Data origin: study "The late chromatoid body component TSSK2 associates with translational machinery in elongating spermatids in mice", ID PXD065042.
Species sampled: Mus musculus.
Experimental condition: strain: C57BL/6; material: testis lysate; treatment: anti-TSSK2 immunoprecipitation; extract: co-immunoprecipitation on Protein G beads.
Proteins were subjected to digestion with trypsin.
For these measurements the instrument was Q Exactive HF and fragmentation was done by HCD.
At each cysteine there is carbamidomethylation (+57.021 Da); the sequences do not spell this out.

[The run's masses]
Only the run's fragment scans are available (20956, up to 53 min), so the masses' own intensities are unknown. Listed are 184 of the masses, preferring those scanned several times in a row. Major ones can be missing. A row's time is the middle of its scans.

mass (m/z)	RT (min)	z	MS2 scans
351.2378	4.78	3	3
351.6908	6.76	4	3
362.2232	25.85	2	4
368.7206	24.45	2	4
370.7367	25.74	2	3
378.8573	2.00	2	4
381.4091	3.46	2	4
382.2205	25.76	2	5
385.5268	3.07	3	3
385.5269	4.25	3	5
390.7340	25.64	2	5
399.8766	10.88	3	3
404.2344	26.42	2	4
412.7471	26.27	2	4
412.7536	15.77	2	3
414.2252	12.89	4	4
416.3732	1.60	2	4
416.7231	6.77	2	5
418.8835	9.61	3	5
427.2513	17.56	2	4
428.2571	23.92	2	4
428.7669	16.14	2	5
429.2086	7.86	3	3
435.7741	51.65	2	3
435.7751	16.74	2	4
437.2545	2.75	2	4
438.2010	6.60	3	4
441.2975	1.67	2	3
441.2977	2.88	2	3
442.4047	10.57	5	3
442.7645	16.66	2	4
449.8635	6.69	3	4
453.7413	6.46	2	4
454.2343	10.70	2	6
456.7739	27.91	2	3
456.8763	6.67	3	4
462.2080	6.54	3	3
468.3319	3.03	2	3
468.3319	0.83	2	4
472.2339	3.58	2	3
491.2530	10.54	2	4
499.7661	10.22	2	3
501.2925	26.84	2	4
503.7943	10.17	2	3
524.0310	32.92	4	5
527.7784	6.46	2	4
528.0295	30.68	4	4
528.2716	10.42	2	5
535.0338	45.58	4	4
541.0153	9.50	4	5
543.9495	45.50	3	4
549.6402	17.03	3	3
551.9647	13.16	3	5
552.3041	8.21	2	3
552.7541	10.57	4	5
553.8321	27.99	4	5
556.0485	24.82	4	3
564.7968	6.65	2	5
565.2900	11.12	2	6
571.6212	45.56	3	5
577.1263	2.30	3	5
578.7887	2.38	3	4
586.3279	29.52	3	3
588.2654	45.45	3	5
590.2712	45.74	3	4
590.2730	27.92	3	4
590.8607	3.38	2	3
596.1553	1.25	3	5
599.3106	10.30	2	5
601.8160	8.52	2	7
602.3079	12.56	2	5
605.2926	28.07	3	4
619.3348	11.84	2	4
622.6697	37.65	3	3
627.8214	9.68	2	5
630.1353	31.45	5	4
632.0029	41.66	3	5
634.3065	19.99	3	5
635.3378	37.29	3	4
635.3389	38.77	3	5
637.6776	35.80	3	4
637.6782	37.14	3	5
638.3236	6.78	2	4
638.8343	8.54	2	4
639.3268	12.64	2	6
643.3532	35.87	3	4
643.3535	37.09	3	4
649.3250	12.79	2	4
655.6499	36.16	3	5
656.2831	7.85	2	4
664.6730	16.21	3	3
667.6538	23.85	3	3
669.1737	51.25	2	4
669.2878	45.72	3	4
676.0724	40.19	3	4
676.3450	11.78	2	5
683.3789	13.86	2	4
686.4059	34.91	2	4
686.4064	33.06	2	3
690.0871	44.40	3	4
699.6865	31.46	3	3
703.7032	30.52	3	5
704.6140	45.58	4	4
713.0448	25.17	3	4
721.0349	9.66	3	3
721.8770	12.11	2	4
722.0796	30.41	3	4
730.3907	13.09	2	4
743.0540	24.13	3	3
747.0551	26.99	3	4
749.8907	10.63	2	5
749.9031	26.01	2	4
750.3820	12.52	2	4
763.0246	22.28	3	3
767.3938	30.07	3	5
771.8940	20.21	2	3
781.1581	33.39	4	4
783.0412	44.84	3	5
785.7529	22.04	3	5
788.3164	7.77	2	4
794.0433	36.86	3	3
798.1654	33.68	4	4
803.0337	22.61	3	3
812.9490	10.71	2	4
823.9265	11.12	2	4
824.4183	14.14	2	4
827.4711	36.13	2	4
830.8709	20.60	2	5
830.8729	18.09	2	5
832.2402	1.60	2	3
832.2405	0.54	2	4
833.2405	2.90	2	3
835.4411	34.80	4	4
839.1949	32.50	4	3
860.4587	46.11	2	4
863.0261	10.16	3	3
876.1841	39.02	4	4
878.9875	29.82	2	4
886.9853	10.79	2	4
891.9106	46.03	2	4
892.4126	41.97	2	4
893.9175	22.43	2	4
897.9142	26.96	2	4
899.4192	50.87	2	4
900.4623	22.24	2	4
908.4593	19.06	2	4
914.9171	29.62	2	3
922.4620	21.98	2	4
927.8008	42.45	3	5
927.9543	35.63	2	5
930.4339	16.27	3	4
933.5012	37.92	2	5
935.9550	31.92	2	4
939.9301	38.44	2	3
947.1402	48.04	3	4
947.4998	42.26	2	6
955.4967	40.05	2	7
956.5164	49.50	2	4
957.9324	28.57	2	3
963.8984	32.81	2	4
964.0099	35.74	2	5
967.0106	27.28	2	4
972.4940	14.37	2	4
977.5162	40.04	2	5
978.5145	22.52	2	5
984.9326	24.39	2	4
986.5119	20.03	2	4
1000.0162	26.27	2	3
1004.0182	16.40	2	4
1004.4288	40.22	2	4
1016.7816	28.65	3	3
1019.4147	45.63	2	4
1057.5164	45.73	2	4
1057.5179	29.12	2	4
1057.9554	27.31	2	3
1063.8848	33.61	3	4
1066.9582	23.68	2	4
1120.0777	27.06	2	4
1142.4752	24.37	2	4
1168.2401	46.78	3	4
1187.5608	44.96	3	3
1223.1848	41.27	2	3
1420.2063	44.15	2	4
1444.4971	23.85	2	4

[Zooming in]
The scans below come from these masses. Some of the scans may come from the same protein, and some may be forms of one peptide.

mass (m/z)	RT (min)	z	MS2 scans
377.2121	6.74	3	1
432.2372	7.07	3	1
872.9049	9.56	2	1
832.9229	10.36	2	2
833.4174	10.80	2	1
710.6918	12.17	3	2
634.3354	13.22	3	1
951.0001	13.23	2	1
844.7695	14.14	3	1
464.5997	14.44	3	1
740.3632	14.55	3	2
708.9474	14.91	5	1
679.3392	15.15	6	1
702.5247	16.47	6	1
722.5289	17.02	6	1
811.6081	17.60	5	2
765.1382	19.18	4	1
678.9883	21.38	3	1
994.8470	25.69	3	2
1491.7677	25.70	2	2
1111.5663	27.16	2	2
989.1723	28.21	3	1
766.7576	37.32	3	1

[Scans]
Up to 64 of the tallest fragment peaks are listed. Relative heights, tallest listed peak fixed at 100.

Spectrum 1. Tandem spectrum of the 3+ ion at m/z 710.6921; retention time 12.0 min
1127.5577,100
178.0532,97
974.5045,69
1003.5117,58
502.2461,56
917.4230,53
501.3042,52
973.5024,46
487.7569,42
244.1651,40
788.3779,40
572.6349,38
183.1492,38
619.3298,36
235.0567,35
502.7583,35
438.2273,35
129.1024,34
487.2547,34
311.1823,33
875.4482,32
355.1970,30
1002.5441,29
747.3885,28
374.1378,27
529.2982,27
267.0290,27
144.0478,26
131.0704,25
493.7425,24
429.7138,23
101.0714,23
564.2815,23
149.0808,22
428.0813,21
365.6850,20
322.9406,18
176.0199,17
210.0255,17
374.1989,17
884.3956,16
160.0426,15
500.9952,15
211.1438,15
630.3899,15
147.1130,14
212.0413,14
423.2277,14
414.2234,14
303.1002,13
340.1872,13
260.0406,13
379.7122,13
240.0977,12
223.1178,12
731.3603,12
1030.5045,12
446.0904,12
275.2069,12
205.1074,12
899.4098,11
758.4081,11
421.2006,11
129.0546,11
Peaks accounted for:
  147.1130 y1
  244.1651 y2
  529.2982 y5
  731.3603 y7
  788.3779 y8
  917.4230 y9
  1030.5045 y10
  1127.5577 y11
  564.2815 y11++
  311.1823 b3
  619.3298 b6
  747.3885 b7
  374.1989 b7++
  875.4482 b8
  438.2273 b8++
  1003.5117 b9
  129.1024 y1-H2O
  355.1970 y3-H2O
  899.4098 y9-H2O
  365.6850 b7-NH3++
  429.7138 b8-NH3++
  493.7425 b9-NH3++
  340.1872 int(PIE)
  101.0714 Imm-Q
First choice: GPRPPNQQQPIEGSDGVEPK, probability 0.99

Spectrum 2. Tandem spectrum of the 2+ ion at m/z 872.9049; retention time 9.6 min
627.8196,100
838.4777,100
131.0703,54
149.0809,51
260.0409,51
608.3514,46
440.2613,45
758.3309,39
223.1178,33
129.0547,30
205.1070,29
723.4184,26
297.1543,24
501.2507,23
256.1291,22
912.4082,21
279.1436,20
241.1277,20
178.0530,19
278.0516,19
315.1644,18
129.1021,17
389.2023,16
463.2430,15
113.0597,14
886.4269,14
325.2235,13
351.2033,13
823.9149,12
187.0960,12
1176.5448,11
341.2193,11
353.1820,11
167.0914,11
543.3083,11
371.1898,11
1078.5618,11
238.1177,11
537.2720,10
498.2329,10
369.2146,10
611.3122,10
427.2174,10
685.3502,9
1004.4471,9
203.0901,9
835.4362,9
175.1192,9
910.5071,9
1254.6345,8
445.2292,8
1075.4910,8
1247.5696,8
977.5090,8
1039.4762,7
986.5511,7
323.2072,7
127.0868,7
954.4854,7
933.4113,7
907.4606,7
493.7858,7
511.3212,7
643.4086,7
Peaks accounted for:
  175.1192 y1
  440.2613 y4
  608.3514 y6
  933.4113 y9
  1004.4471 y10
  1075.4910 y11
  1176.5448 y12
  1247.5696 y13
  256.1291 b3
  498.2329 b5
  835.4362 y9-H3PO4
  977.5090 y11-H3PO4
  1078.5618 y12-H3PO4
  238.1177 b3-H2O
  1039.4762 b12-H3PO4
  823.9149 prec-H3PO4++
First choice: TPGNQATAAS[Phospho]GTPAPPAR, probability 0.80 or TPGNQATAASGT[Phospho]PAPPAR, probability 0.15
The peaks do not settle the modification site.

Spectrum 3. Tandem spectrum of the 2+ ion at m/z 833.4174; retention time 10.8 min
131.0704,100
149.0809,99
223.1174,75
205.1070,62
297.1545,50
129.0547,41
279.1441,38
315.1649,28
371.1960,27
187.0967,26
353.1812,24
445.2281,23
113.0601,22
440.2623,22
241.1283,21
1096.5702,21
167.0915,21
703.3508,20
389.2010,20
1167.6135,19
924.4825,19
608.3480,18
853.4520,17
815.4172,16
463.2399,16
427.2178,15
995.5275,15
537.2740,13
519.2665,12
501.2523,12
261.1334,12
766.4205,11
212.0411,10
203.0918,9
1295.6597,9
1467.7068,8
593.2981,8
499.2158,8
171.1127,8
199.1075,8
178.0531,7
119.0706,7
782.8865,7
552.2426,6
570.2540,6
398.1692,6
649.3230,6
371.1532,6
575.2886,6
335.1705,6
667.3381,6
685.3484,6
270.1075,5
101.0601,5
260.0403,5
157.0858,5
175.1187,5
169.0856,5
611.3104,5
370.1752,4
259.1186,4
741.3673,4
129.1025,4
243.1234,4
Peaks accounted for:
  175.1187 y1
  440.2623 y4
  608.3480 y6
  766.4205 y8
  853.4520 y9
  924.4825 y10
  995.5275 y11
  1096.5702 y12
  1167.6135 y13
  1295.6597 y14
  1467.7068 y16
  782.8865 y17++
  199.1075 b2
  371.1532 b4
  499.2158 b5
  570.2540 b6
  552.2426 b6-H2O
  171.1127 a2
First choice: TPGN[Deamidated]QATAASGTPAPPAR, probability 0.95

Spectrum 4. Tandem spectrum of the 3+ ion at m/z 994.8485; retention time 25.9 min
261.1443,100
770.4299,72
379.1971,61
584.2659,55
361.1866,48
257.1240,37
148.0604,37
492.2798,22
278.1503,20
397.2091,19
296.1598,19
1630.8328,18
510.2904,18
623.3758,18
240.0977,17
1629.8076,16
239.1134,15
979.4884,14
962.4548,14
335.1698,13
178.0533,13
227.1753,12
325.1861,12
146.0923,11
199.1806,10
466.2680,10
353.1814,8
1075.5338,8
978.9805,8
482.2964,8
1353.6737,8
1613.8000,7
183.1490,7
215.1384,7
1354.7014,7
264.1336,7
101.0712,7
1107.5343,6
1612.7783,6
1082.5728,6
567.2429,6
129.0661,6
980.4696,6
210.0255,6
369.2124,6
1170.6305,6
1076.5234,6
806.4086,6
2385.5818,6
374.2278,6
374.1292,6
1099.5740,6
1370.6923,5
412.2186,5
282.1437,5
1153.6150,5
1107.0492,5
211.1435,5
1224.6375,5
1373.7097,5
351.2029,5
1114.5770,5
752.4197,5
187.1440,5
Peaks accounted for:
  148.0604 y1
  261.1443 y2
  374.2278 y3
  770.4299 y7
  1353.6737 y13
  1612.7783 y16
  257.1240 b2
  1170.6305 b11
  1370.6923 b13
  1629.8076 b16
  1107.0492 b22++
  752.4197 y7-H2O
  1354.7014 y27-H2O++
  239.1134 b2-H2O
  240.0977 b2-NH3
  1082.5728 b10-NH3
  1153.6150 b11-NH3
  1224.6375 b12-NH3
  806.4086 b16-H2O++
  101.0712 a1
  278.1503 int(PPT-H2O)
  296.1598 int(PPT)
  325.1861 int(PIN)
  369.2124 int(SAPI)
  374.1292 int(NSGD)
  397.2091 int(PPTT)
  412.2186 int(PINS)
  510.2904 int(PPTTI)
  584.2659 int(PINSGD)
  623.3758 int(PPTTIL)
First choice: QQPPGPRQPIAAETSAPINSGDPPTTILE, probability 0.90

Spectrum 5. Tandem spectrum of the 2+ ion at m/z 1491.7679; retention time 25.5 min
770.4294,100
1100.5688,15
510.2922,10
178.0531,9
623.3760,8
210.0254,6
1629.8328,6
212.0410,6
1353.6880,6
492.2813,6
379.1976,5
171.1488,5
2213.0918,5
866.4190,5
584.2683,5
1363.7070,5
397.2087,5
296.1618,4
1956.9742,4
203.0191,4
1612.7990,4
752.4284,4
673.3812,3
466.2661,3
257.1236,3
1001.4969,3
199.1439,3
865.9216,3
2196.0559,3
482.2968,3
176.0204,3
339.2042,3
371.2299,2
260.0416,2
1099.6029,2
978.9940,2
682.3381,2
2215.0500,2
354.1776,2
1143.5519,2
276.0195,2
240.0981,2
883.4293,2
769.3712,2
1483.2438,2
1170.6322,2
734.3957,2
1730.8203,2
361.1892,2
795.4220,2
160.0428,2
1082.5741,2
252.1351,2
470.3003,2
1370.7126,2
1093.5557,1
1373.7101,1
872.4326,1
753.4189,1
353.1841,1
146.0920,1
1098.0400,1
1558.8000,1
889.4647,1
Same neutral mass as scan 4, in a different charge state and at about the same time. Recurring here: scan 4's b2, b11, b13, b16, y7, y13 and y16.
Peaks accounted for:
  673.3812 y6
  770.4294 y7
  1143.5519 y11
  1353.6880 y13
  1612.7990 y16
  1363.7070 y27++
  257.1236 b2
  354.1776 b3
  889.4647 b8
  1099.6029 b10
  1170.6322 b11
  1370.7126 b13
  1558.8000 b15
  1629.8328 b16
  2213.0918 b22
  752.4284 y7-H2O
  240.0981 b2-NH3
  872.4326 b8-NH3
  1082.5741 b10-NH3
  2196.0559 b22-NH3
  1098.0400 b22-H2O++
  1483.2438 prec-NH3++
  252.1351 int(PPG)
  296.1618 int(PPT)
  339.2042 int(QPI)
  397.2087 int(PPTT)
  510.2922 int(PPTTI)
  584.2683 int(PINSGD)
  623.3760 int(PPTTIL)
First choice: QQPPGPRQPIAAETSAPINSGDPPTTILE, probability 0.90

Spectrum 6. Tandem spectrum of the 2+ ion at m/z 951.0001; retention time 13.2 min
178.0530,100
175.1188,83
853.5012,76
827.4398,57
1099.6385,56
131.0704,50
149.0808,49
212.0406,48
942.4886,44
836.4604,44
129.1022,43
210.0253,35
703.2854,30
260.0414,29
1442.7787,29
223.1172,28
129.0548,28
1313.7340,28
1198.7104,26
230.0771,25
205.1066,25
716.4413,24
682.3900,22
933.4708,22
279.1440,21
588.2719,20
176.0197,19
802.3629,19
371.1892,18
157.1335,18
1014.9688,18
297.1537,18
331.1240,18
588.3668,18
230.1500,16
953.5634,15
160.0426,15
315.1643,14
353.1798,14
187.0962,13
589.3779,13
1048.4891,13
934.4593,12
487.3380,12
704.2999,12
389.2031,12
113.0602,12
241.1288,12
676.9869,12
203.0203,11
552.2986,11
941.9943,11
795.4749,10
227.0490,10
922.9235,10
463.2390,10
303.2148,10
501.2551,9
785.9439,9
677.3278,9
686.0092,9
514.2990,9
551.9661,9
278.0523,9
Peaks accounted for:
  175.1188 y1
  303.2148 y2
  487.3380 y4
  716.4413 y6
  853.5012 y7
  1099.6385 y9
  1198.7104 y10
  1313.7340 y11
  1442.7787 y12
  785.9439 y13++
  836.4604 y14++
  230.0771 b2
  331.1240 b3
  588.2719 b5
  703.2854 b6
  802.3629 b7
  1048.4891 b9
  941.9943 prec-H2O++
  942.4886 prec-NH3++
First choice: NDTKEDVFVHQTAIKR, probability 0.99

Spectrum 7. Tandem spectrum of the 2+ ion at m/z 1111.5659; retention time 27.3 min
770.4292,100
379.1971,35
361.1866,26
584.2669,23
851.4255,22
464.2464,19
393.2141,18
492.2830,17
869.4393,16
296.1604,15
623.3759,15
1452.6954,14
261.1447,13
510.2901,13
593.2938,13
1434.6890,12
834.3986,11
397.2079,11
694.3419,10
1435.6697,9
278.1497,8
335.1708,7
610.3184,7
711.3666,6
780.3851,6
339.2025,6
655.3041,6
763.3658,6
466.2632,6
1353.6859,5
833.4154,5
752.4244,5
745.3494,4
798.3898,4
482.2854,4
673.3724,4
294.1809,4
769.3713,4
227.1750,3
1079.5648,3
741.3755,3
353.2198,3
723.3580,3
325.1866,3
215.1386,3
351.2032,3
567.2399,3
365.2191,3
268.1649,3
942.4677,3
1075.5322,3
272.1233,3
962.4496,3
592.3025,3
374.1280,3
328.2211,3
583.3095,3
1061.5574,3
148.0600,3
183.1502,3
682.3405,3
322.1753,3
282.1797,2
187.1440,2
Relative to scan 5, this peptide measures about 760.40 Da lighter. Shared peaks include scan 5's y6, y7 and y13. Moved by the same mass: that scan's b10 to 339.2025 (b3 here), b13 to 610.3184 (b6 here), b15 to 798.3898 (b8 here), b16 to 869.4393 (b9 here), b22 to 1452.6954 (b15 here).
Peaks accounted for:
  148.0600 y1
  261.1447 y2
  673.3724 y6
  770.4292 y7
  942.4677 y9
  1353.6859 y13
  339.2025 b3
  610.3184 b6
  711.3666 b7
  798.3898 b8
  869.4393 b9
  1079.5648 b11
  1452.6954 b15
  752.4244 y7-H2O
  322.1753 b3-NH3
  393.2141 b4-NH3
  464.2464 b5-NH3
  592.3025 b6-H2O
  593.2938 b6-NH3
  694.3419 b7-NH3
  780.3851 b8-H2O
  851.4255 b9-H2O
  1061.5574 b11-H2O
  1434.6890 b15-H2O
  1435.6697 b15-NH3
  187.1440 int(TI-CO)
  215.1386 int(TI)
  227.1750 int(IL)
  272.1233 int(AAE)
  278.1497 int(PPT-H2O)
  282.1797 int(PIA)
  296.1604 int(PPT)
  325.1866 int(PIN)
  328.2211 int(TIL)
  353.2198 int(PIAA)
  374.1280 int(NSGD)
  397.2079 int(PPTT)
  510.2901 int(PPTTI)
  583.3095 int(PIAAET)
  584.2669 int(PINSGD)
  623.3759 int(PPTTIL)
First choice: QPIAAETSAPINSGDPPTTILE, probability 0.99

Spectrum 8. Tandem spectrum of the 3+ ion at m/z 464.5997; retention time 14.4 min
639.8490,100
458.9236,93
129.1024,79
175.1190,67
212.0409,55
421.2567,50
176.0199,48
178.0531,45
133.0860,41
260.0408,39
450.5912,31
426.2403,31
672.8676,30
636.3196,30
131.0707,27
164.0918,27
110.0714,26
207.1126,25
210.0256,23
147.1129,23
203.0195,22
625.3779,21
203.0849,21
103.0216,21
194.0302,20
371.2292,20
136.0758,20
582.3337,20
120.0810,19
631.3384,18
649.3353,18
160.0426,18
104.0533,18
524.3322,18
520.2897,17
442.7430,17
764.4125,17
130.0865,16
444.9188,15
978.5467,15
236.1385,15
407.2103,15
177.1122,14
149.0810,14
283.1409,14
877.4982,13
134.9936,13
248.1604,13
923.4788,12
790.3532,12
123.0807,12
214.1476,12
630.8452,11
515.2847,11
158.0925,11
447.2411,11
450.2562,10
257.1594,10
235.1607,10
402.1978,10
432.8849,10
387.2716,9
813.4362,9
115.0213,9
Peaks accounted for:
  175.1190 y1
  923.4788 y7
  235.1607 b3++
  158.0925 y1-NH3
  458.9236 prec-NH3+++
  120.0810 Imm-F
  136.0758 Imm-Y
First choice: RRRPPPFFYR, probability 0.60 or another sequence or form, probability 0.40

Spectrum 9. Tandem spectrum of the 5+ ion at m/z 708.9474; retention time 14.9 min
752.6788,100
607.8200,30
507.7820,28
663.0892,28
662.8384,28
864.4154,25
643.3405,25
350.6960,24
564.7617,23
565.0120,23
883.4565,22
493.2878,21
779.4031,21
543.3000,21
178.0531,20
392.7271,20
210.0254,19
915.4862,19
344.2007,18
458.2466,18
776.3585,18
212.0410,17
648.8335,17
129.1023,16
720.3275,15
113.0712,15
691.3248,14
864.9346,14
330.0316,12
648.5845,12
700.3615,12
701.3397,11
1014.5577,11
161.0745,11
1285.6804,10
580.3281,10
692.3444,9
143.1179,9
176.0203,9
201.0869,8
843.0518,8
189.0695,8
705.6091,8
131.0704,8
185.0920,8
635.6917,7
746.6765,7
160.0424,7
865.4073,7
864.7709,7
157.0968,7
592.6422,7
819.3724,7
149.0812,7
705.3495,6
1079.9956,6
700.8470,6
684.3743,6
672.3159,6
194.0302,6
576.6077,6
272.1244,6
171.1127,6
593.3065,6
Peaks accounted for:
  350.6960 y6++
  576.6077 y16+++
  672.3159 y19+++
  691.3248 y20+++
  1079.9956 y21++
  720.3275 y21+++
  752.6788 y22+++
  776.3585 y23+++
  819.3724 y24+++
  843.0518 y25+++
  493.2878 b5
  344.2007 b7++
  392.7271 b8++
  915.4862 b9
  458.2466 b9++
  1014.5577 b10
  507.7820 b10++
  543.3000 b11++
  607.8200 b12++
  1285.6804 b13
  643.3405 b13++
  143.1179 int(VA-CO)
  157.0968 int(PS-CO)
  171.1127 int(VA)
  185.0920 int(PS)
  201.0869 int(AE)
  272.1244 int(AEA)
First choice: PRPAAPPPMVAEAPSGGTEPGSEGERAEDSGQRPR, probability 0.90

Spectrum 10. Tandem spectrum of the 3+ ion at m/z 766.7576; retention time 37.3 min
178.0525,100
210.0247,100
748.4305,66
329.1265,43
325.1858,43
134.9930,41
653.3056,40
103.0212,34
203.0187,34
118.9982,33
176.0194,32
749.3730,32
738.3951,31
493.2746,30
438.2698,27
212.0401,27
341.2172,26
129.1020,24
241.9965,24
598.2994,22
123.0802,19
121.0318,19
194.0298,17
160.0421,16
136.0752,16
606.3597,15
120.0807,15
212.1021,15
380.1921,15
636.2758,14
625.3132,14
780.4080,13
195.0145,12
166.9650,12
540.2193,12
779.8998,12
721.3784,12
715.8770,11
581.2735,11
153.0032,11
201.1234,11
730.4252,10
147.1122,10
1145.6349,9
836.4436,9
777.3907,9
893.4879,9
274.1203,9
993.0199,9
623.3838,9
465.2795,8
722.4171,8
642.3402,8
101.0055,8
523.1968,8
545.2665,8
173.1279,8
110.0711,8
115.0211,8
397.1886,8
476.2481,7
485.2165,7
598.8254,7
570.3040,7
Peaks accounted for:
  598.8254 y12++
  642.3402 y13++
  715.8770 y14++
  779.8998 y15++
  836.4436 y16++
  993.0199 y19++
  201.1234 b2
  748.4305 b14-H2O++
  173.1279 a2
  120.0807 Imm-F
  780.4080 y15++ isotope
First choice: SLIAELLQFSPSARPSAGQVAR, probability 0.90

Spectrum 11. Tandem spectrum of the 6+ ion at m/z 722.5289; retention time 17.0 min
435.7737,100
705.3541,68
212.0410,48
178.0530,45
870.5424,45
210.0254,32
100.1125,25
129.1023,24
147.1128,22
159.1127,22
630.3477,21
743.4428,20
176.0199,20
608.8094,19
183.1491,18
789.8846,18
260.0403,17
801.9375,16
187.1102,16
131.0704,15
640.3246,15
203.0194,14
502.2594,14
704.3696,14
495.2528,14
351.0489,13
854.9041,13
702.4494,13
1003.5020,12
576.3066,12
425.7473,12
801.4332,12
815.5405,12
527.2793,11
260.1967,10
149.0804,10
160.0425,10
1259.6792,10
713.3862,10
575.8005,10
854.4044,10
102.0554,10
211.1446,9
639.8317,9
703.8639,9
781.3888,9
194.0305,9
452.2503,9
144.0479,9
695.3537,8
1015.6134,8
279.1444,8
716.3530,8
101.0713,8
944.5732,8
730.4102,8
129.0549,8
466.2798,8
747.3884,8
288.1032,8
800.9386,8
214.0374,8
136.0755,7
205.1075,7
Peaks accounted for:
  466.2798 y4
  425.7473 y7++
  575.8005 y10++
  639.8317 y11++
  703.8639 y12++
  789.8846 y14++
  854.4044 y15++
  747.3884 b7
  1003.5020 b9
  502.2594 b9++
  781.3888 b22+++
  695.3537 y12-NH3++
  101.0713 Imm-Q
  102.0554 Imm-E
  576.3066 y10++ isotope
  704.3696 y12++ isotope
  854.9041 y15++ isotope
First choice: GPRPPNQQQPIEGSDGVEPKETAPLEGDQQQGDERVPPPR, probability 0.90
Apparently also in the isolation window: SVEDAEIKTNVLK [z=2] - y1 147.1128, y2 260.1967, y6 702.4494, y7 815.5405, y8 944.5732, y9 1015.6134, y11 1259.6792

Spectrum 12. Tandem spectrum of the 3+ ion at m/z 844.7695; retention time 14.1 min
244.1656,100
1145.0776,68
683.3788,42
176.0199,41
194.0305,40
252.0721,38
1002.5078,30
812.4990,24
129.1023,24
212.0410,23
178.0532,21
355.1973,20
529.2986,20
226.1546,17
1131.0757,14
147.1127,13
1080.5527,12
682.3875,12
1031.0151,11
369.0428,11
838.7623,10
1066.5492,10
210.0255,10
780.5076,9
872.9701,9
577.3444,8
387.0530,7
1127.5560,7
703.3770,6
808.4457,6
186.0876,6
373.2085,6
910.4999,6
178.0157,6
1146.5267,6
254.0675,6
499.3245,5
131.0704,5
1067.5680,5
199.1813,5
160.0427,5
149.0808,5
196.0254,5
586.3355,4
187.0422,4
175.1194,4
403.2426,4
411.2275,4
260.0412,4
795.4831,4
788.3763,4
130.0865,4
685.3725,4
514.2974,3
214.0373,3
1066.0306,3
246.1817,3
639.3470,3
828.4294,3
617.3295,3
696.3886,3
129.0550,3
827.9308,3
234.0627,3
Compared with scan 1, the neutral mass is about 402.23 Da heavier. Recurring here: scan 1's y1, y2, y5, y8 and y11. Moved by the same mass, divided by the ion's charge: that scan's b8++ to 639.3470 (b11++ here).
Peaks accounted for:
  147.1127 y1
  244.1656 y2
  373.2085 y3
  529.2986 y5
  788.3763 y8
  1127.5560 y11
  403.2426 b3
  639.3470 b11++
  703.3770 b12++
  808.4457 b14++
  872.9701 b15++
  1002.5078 b18++
  1031.0151 b19++
  1080.5527 b20++
  1145.0776 b21++
  129.1023 y1-H2O
  130.0865 y1-NH3
  226.1546 y2-H2O
  355.1973 y3-H2O
  696.3886 b6-NH3
  838.7623 prec-H2O+++
First choice: FVRGPRPPNQQQPIEGSDGVEPK, probability 0.90

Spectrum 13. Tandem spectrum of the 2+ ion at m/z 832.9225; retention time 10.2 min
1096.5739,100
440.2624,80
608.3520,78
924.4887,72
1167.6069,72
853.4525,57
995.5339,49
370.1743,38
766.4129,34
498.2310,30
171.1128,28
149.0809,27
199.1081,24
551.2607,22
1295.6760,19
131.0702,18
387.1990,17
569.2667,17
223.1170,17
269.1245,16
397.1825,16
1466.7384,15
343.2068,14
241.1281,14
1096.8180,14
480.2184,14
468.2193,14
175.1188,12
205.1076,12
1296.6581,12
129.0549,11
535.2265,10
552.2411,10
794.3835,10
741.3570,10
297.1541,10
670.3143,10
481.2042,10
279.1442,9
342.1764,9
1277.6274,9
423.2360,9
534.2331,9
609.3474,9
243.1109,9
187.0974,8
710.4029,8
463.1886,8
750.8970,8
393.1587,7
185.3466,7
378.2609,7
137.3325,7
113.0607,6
Against scan 3, the neutral mass is about 0.99 Da lighter. Recurring here: that scan's y6, y8, y9, y10, y11, y12, y13 and y14. Moved by the same mass: that scan's b5 to 498.2310, b6 to 569.2667, y16 to 1466.7384.
Peaks accounted for:
  175.1188 y1
  343.2068 y3
  440.2624 y4
  608.3520 y6
  766.4129 y8
  853.4525 y9
  924.4887 y10
  995.5339 y11
  1096.5739 y12
  1167.6069 y13
  1295.6760 y14
  1466.7384 y16
  199.1081 b2
  370.1743 b4
  498.2310 b5
  569.2667 b6
  670.3143 b7
  741.3570 b8
  423.2360 y4-NH3
  480.2184 b5-H2O
  481.2042 b5-NH3
  551.2607 b6-H2O
  552.2411 b6-NH3
  794.3835 b9-H2O
  171.1128 a2
  342.1764 a4
  243.1109 int(NQ)
  269.1245 int(PGN)
  397.1825 int(PGNQ)
  468.2193 int(PGNQA)
First choice: TPGNQATAASGTPAPPAR, probability 0.99

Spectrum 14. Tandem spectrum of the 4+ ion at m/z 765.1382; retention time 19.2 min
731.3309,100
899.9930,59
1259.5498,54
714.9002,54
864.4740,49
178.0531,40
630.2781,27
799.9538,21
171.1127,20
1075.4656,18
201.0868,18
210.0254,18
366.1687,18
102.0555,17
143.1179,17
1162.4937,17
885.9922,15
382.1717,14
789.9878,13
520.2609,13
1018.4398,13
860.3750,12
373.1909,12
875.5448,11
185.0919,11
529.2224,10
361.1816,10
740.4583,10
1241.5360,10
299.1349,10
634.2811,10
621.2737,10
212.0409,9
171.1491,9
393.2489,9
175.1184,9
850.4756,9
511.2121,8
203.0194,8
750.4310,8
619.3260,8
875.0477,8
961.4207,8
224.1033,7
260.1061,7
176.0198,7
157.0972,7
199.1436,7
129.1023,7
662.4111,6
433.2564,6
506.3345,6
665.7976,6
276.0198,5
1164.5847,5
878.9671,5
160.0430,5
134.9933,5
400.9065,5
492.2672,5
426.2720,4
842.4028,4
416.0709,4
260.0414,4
Peaks accounted for:
  175.1184 y1
  361.1816 y3
  634.2811 y6
  731.3309 y7
  366.1687 y7++
  860.3750 y8
  961.4207 y9
  1018.4398 y10
  1075.4656 y11
  1162.4937 y12
  1259.5498 y13
  630.2781 y13++
  665.7976 y14++
  400.9065 b11+++
  433.2564 b12+++
  714.9002 b13++
  799.9538 b15++
  864.4740 b16++
  899.9930 b17++
  1241.5360 y13-H2O
  621.2737 y13-H2O++
  143.1179 int(VA-CO)
  157.0972 int(PS-CO)
  171.1127 int(VA)
  185.0919 int(PS)
  201.0868 int(AE)
  299.1349 int(PSGG)
  529.2224 int(PSGGTE)
  102.0555 Imm-E
First choice: FIPRPRPAAPPPMVAEAPSGGTEPGSEGER, probability 0.99

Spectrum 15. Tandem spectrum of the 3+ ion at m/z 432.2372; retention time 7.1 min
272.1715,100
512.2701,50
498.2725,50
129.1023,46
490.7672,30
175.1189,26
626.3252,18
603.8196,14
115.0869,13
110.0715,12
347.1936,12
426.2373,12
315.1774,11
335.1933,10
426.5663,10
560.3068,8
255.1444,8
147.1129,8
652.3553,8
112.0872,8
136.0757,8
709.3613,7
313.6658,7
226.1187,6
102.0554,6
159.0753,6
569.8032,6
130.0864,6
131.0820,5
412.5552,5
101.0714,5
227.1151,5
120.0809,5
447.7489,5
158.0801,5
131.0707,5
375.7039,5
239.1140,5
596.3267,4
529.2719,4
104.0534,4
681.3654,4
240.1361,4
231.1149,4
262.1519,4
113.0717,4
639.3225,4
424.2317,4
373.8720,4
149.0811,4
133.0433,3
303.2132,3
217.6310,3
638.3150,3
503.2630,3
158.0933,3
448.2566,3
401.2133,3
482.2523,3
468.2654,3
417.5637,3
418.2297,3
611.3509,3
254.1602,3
Peaks accounted for:
  175.1189 y1
  272.1715 y2
  401.2133 y3
  529.2719 y4
  626.3252 y5
  313.6658 y5++
  490.7672 y8++
  159.0753 b2
  315.1774 b3
  158.0933 b3++
  335.1933 b6++
  447.7489 b8++
  512.2701 b9++
  254.1602 y2-H2O
  255.1444 y2-NH3
  482.2523 y8-NH3++
  560.3068 y9-NH3++
  603.8196 y10-NH3++
  652.3553 b6-NH3
  503.2630 b9-H2O++
  131.0820 a2
  426.2373 prec-H2O+++
  426.5663 prec-NH3+++
  226.1187 int(PQ)
  709.3613 int(PTRPQE)
  101.0714 Imm-Q
  102.0554 Imm-E
  112.0872 Imm-R-NH3
First choice: ASRPTRPQEPR, probability 0.99

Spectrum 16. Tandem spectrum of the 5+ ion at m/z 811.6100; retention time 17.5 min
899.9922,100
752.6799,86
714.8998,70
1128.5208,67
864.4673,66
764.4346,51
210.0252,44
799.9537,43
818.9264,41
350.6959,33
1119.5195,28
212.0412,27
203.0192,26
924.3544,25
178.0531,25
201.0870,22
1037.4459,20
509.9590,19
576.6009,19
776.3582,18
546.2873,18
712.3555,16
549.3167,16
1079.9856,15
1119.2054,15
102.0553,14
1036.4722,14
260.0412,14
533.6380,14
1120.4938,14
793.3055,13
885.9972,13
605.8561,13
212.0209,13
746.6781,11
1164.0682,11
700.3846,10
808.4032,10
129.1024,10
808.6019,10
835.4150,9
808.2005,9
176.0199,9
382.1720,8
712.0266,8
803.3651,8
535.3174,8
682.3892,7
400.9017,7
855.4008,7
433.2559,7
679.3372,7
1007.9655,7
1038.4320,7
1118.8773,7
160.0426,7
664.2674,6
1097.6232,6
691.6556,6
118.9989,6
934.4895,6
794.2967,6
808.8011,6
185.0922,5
Against scan 9, this peptide measures about 513.31 Da heavier. The peaks in common include scan 9's y6++, y16+++, y21++, y22+++ and y23+++. Shifted by that mass, divided by the ion's charge: scan 9's b9++ to 714.8998 (b13++ here), b10++ to 764.4346 (b14++ here), b11++ to 799.9537 (b15++ here), b12++ to 864.4673 (b16++ here), b13++ to 899.9922 (b17++ here).
Peaks accounted for:
  700.3846 y6
  350.6959 y6++
  679.3372 y12++
  576.6009 y16+++
  1007.9655 y19++
  1036.4722 y20++
  1079.9856 y21++
  1128.5208 y22++
  752.6799 y22+++
  776.3582 y23+++
  400.9017 b11+++
  433.2559 b12+++
  714.8998 b13++
  764.4346 b14++
  509.9590 b14+++
  799.9537 b15++
  533.6380 b15+++
  864.4673 b16++
  899.9922 b17++
  1118.8773 b33+++
  855.4008 y16-H2O++
  1119.5195 y22-H2O++
  808.2005 prec-NH3^5
  185.0922 int(PS)
  201.0870 int(AE)
  102.0553 Imm-E
  808.4032 prec-NH3^5 isotope
  808.6019 prec-NH3^5 2nd isotope
  808.8011 prec-NH3^5 3rd isotope
  1119.2054 b33+++ isotope
First choice: FIPRPRPAAPPPMVAEAPSGGTEPGSEGERAEDSGQRPR, probability 0.90

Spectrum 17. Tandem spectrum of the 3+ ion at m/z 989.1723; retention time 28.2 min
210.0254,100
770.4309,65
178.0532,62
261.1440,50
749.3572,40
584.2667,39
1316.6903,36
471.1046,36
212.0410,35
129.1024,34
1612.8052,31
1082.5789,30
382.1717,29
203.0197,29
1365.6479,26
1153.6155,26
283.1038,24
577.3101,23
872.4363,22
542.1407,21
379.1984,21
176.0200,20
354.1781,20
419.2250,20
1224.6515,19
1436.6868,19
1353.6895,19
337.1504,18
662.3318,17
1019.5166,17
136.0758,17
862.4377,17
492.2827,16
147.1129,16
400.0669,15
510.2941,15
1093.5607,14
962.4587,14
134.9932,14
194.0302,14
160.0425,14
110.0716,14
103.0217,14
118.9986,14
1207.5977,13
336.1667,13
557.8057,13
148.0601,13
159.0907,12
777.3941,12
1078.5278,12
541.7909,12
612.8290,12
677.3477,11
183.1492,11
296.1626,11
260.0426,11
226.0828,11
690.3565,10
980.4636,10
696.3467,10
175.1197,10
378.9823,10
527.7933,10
Relative to scan 5, this peptide measures about 17.03 Da lighter. Shared peaks include that scan's y7. Shifted by that mass: that scan's b3 to 337.1504, b8 to 872.4363, b10 to 1082.5789, b11 to 1153.6155, b13 to 1353.6895.
Peaks accounted for:
  148.0601 y1
  261.1440 y2
  770.4309 y7
  337.1504 b3
  872.4363 b8
  1082.5789 b10
  541.7909 b10++
  1153.6155 b11
  577.3101 b11++
  1224.6515 b12
  612.8290 b12++
  1353.6895 b13
  677.3477 b13++
  1612.8052 b16
  296.1626 int(PPT)
  510.2941 int(PPTTI)
  584.2667 int(PINSGD)
First choice: [Gln->pyro-Glu]-QQPPGPRQPIAAETSAPINSGDPPTTILE, probability 0.90

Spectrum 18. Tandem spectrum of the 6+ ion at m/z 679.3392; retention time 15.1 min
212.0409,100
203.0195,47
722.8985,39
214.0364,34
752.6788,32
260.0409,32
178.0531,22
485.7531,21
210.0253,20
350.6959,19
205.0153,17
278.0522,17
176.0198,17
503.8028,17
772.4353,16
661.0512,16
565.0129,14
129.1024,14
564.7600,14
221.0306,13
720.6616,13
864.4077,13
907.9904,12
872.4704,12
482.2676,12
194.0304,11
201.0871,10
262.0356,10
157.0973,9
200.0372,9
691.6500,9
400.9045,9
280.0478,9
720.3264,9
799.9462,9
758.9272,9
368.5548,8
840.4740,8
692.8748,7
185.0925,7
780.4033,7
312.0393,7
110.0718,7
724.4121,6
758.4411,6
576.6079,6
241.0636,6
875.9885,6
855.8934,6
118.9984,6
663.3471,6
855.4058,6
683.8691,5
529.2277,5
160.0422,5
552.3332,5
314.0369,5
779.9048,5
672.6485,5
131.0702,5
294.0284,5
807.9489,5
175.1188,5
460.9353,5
Peaks accounted for:
  175.1188 y1
  350.6959 y6++
  864.4077 y16++
  576.6079 y16+++
  720.3264 y21+++
  752.6788 y22+++
  503.8028 b9++
  552.3332 b10++
  368.5548 b10+++
  400.9045 b11+++
  722.8985 b13++
  482.2676 b13+++
  772.4353 b14++
  807.9489 b15++
  872.4704 b16++
  907.9904 b17++
  855.4058 y16-H2O++
  855.8934 y16-NH3++
  529.2277 int(PSGGTE)
  720.6616 y21+++ isotope
First choice: FIPRPRPAAPPPM[Oxidation]VAEAPSGGTEPGSEGERAEDSGQRPR picked at isotope +1, probability 0.80 or another sequence or form, probability 0.20

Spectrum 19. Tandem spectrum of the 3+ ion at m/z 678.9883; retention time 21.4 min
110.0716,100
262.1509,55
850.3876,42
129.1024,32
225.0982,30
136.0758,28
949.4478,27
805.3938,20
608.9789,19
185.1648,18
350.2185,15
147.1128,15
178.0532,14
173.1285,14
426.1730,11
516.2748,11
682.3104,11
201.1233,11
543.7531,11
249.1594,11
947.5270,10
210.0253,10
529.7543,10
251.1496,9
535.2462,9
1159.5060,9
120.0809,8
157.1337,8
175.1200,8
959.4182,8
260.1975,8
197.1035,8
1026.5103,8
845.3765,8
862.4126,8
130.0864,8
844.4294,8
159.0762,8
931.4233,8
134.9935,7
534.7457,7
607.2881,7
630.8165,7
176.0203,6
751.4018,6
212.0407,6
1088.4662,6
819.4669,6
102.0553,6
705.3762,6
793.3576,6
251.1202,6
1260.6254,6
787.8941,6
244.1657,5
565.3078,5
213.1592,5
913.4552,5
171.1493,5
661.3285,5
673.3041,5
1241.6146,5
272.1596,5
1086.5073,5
Peaks accounted for:
  175.1200 y1
  262.1509 y2
  607.2881 y5
  793.3576 y6
  850.3876 y7
  805.3938 y14++
  225.0982 b2
  426.1730 b4
  862.4126 b8
  949.4478 b9
  1086.5073 b10
  543.7531 b10++
  845.3765 b8-NH3
  931.4233 b9-H2O
  534.7457 b10-H2O++
  535.2462 b10-NH3++
  197.1035 a2
  673.3041 prec-NH3+++
  661.3285 int(PPLESH)
  102.0553 Imm-E
  110.0716 Imm-H
First choice: HSSNPPLESHVGWVMDSR, probability 0.99

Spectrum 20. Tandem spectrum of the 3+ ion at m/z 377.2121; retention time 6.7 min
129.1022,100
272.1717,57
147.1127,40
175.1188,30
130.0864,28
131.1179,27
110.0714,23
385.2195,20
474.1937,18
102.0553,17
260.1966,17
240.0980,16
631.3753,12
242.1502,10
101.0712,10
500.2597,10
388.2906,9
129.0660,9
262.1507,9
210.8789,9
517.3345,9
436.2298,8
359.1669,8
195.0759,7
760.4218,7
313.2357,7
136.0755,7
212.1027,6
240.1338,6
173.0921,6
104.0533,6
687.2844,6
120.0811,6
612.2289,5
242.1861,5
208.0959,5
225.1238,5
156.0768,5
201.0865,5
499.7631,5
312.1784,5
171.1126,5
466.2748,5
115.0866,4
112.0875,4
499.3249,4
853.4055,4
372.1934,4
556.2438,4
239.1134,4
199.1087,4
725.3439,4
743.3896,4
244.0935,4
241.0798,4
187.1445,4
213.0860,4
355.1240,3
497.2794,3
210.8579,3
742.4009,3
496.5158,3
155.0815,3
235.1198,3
Peaks accounted for:
  147.1127 y1
  260.1966 y2
  388.2906 y3
  517.3345 y4
  631.3753 y5
  760.4218 y6
  242.1502 b2
  129.1022 y1-H2O
  130.0864 y1-NH3
  242.1861 y2-H2O
  499.3249 y4-H2O
  742.4009 y6-H2O
  743.3896 y6-NH3
  436.2298 y7-NH3++
  499.7631 y8-H2O++
  500.2597 y8-NH3++
  225.1238 b2-NH3
  853.4055 b7-NH3
  101.0712 Imm-Q
  102.0553 Imm-E
First choice: LQQENEKLK, probability 0.99

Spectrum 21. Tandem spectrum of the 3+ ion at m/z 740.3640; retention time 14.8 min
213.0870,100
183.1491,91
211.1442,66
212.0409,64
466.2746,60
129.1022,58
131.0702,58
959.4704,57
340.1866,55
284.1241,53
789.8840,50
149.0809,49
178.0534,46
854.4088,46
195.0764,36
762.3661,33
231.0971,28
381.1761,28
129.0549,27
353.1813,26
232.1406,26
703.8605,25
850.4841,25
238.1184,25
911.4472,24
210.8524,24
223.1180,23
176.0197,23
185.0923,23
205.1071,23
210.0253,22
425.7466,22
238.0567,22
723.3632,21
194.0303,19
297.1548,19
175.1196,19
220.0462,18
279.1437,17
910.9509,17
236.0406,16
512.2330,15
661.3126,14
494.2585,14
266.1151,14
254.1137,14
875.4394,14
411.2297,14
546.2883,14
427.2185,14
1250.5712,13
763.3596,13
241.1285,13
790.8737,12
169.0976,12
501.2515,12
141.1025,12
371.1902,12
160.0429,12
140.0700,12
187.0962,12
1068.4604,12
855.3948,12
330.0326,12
Compared with scan 11, this peptide measures about 2111.06 Da lighter. Shared peaks include that scan's y4, y7++, y12++, y14++ and y15++.
Peaks accounted for:
  175.1196 y1
  466.2746 y4
  850.4841 y7
  425.7466 y7++
  703.8605 y12++
  789.8840 y14++
  854.4088 y15++
  910.9509 y16++
  959.4704 y17++
  231.0971 b2
  213.0870 b2-H2O
  284.1241 b3-H2O
  381.1761 b4-H2O
  494.2585 b5-H2O
  340.1866 int(PLE)
  512.2330 int(PLEGD)
  911.4472 y16++ isotope
First choice: ETAPLEGDQQQGDERVPPPR, probability 0.90

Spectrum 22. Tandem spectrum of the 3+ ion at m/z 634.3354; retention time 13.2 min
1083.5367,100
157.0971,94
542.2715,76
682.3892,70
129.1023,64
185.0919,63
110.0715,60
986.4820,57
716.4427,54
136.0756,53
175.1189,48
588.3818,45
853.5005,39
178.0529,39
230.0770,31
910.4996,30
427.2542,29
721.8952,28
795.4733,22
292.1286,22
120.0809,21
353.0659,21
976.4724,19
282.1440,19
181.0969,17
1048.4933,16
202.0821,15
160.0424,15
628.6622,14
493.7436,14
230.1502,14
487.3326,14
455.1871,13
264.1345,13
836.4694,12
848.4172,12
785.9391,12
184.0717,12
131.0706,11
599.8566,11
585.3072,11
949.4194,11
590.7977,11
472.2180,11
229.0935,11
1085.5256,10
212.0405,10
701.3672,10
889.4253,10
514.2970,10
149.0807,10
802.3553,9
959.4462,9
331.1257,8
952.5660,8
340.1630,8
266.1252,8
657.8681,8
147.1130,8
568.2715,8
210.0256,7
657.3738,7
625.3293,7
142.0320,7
Same neutral mass as scan 6, at another charge and at about the same time. The peaks in common include that scan's b7, b9, y1, y4, y6, y7, y13++ and y14++.
Peaks accounted for:
  175.1189 y1
  487.3326 y4
  588.3818 y5
  716.4427 y6
  853.5005 y7
  427.2542 y7++
  952.5660 y8
  599.8566 y10++
  657.3738 y11++
  721.8952 y12++
  785.9391 y13++
  836.4694 y14++
  230.0770 b2
  331.1257 b3
  802.3553 b7
  949.4194 b8
  1048.4933 b9
  202.0821 a2
  628.6622 prec-NH3+++
  110.0715 Imm-H
  120.0809 Imm-F
First choice: NDTKEDVFVHQTAIKR, probability 0.99
Apparently also in the isolation window: SPPPGMGLNQNR [z=2] - b2 185.0919, b3 282.1440, y6 701.3672, y8 889.4253, y9 986.4820, y10 1083.5367

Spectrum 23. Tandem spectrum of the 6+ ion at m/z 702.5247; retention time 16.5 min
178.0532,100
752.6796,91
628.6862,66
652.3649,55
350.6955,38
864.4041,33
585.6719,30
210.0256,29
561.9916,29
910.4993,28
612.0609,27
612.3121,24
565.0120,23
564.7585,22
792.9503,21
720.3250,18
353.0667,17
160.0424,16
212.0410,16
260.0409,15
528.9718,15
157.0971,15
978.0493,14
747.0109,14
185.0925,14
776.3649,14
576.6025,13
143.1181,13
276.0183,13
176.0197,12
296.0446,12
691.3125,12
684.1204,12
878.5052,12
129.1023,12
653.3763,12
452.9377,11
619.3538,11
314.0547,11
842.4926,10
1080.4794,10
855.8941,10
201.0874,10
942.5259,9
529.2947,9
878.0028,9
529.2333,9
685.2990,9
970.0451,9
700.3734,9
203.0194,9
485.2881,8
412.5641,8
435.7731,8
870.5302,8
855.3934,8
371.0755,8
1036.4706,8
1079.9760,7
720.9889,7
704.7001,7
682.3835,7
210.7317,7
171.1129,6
Relative to scan 16, the neutral mass is about 156.09 Da heavier. Recurring here: that scan's y6++, y16+++, y20++, y21++, y22+++ and y23+++. Shifted by that mass, divided by the ion's charge: scan 16's b11+++ to 452.9377 (b12+++ here), b12+++ to 485.2881 (b13+++ here), b13++ to 792.9503 (b14++ here), b14++ to 842.4926 (b15++ here), b14+++ to 561.9916 (b15+++ here).
Peaks accounted for:
  350.6955 y6++
  864.4041 y16++
  576.6025 y16+++
  1036.4706 y20++
  691.3125 y20+++
  1079.9760 y21++
  720.3250 y21+++
  752.6796 y22+++
  776.3649 y23+++
  452.9377 b12+++
  485.2881 b13+++
  792.9503 b14++
  528.9718 b14+++
  842.4926 b15++
  561.9916 b15+++
  878.0028 b16++
  585.6719 b16+++
  942.5259 b17++
  628.6862 b17+++
  978.0493 b18++
  652.3649 b18+++
  855.3934 y16-H2O++
  855.8941 y16-NH3++
  143.1181 int(VA-CO)
  157.0971 int(PS-CO)
  171.1129 int(VA)
  185.0925 int(PS)
  201.0874 int(AE)
  878.5052 b16++ isotope
  1080.4794 y21++ isotope
First choice: RFIPRPRPAAPPPMVAEAPSGGTEPGSEGERAEDSGQRPR, probability 0.90

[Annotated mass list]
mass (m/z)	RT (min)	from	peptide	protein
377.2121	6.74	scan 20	LQQENEKLK	Lztfl1
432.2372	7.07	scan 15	ASRPTRPQEPR	Larp1
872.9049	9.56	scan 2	TPGNQATAAS[Phospho]GTPAPPAR (site uncertain)	Ybx2
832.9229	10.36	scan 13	TPGNQATAASGTPAPPAR	Ybx2
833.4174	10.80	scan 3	TPGN[Deamidated]QATAASGTPAPPAR	Ybx2
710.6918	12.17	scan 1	GPRPPNQQQPIEGSDGVEPK	Ybx2
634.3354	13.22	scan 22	NDTKEDVFVHQTAIKR	Ybx2
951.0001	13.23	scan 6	NDTKEDVFVHQTAIKR	Ybx2
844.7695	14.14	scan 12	FVRGPRPPNQQQPIEGSDGVEPK	Ybx2
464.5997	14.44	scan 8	RRRPPPFFYR (uncertain)	Ybx2, if the peptide is right
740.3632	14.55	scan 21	ETAPLEGDQQQGDERVPPPR	Ybx2
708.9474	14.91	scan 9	PRPAAPPPMVAEAPSGGTEPGSEGERAEDSGQRPR	Ybx2
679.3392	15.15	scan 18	FIPRPRPAAPPPM[Oxidation]VAEAPSGGTEPGSEGERAEDSGQRPR picked at isotope +1 (uncertain)	Ybx2, if the peptide is right
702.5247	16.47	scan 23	RFIPRPRPAAPPPMVAEAPSGGTEPGSEGERAEDSGQRPR	Ybx2
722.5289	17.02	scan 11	GPRPPNQQQPIEGSDGVEPKETAPLEGDQQQGDERVPPPR	Ybx2
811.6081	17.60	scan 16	FIPRPRPAAPPPMVAEAPSGGTEPGSEGERAEDSGQRPR	Ybx2
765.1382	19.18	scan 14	FIPRPRPAAPPPMVAEAPSGGTEPGSEGER	Ybx2
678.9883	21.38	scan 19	HSSNPPLESHVGWVMDSR	Larp1
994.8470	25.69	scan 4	QQPPGPRQPIAAETSAPINSGDPPTTILE	Ybx2
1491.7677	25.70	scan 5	QQPPGPRQPIAAETSAPINSGDPPTTILE	Ybx2
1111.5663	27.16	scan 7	QPIAAETSAPINSGDPPTTILE	Ybx2
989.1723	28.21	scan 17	[Gln->pyro-Glu]-QQPPGPRQPIAAETSAPINSGDPPTTILE	Ybx2
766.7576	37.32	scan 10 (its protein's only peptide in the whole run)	SLIAELLQFSPSARPSAGQVAR	Tssk6 (rests on one peptide)

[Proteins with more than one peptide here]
- Scans 1, 2, 3, 4, 5, 6, 7, 9, 11, 12, 13, 14, 16, 17, 21, 22 and 23: 12 peptides of Y-box-binding protein 2 (Ybx2, Q9Z2C8). These scans cover residues 67-84, 115-130, 184-223, 236-278 and 332-360 of its 360 residues. Scans 8 and 18 may belong here too.
- Scans 15 and 19: 2 peptides of La-related protein 1 (Larp1, Q6ZQ58). These scans cover residues 242-252 and 799-816 of its 1072 residues.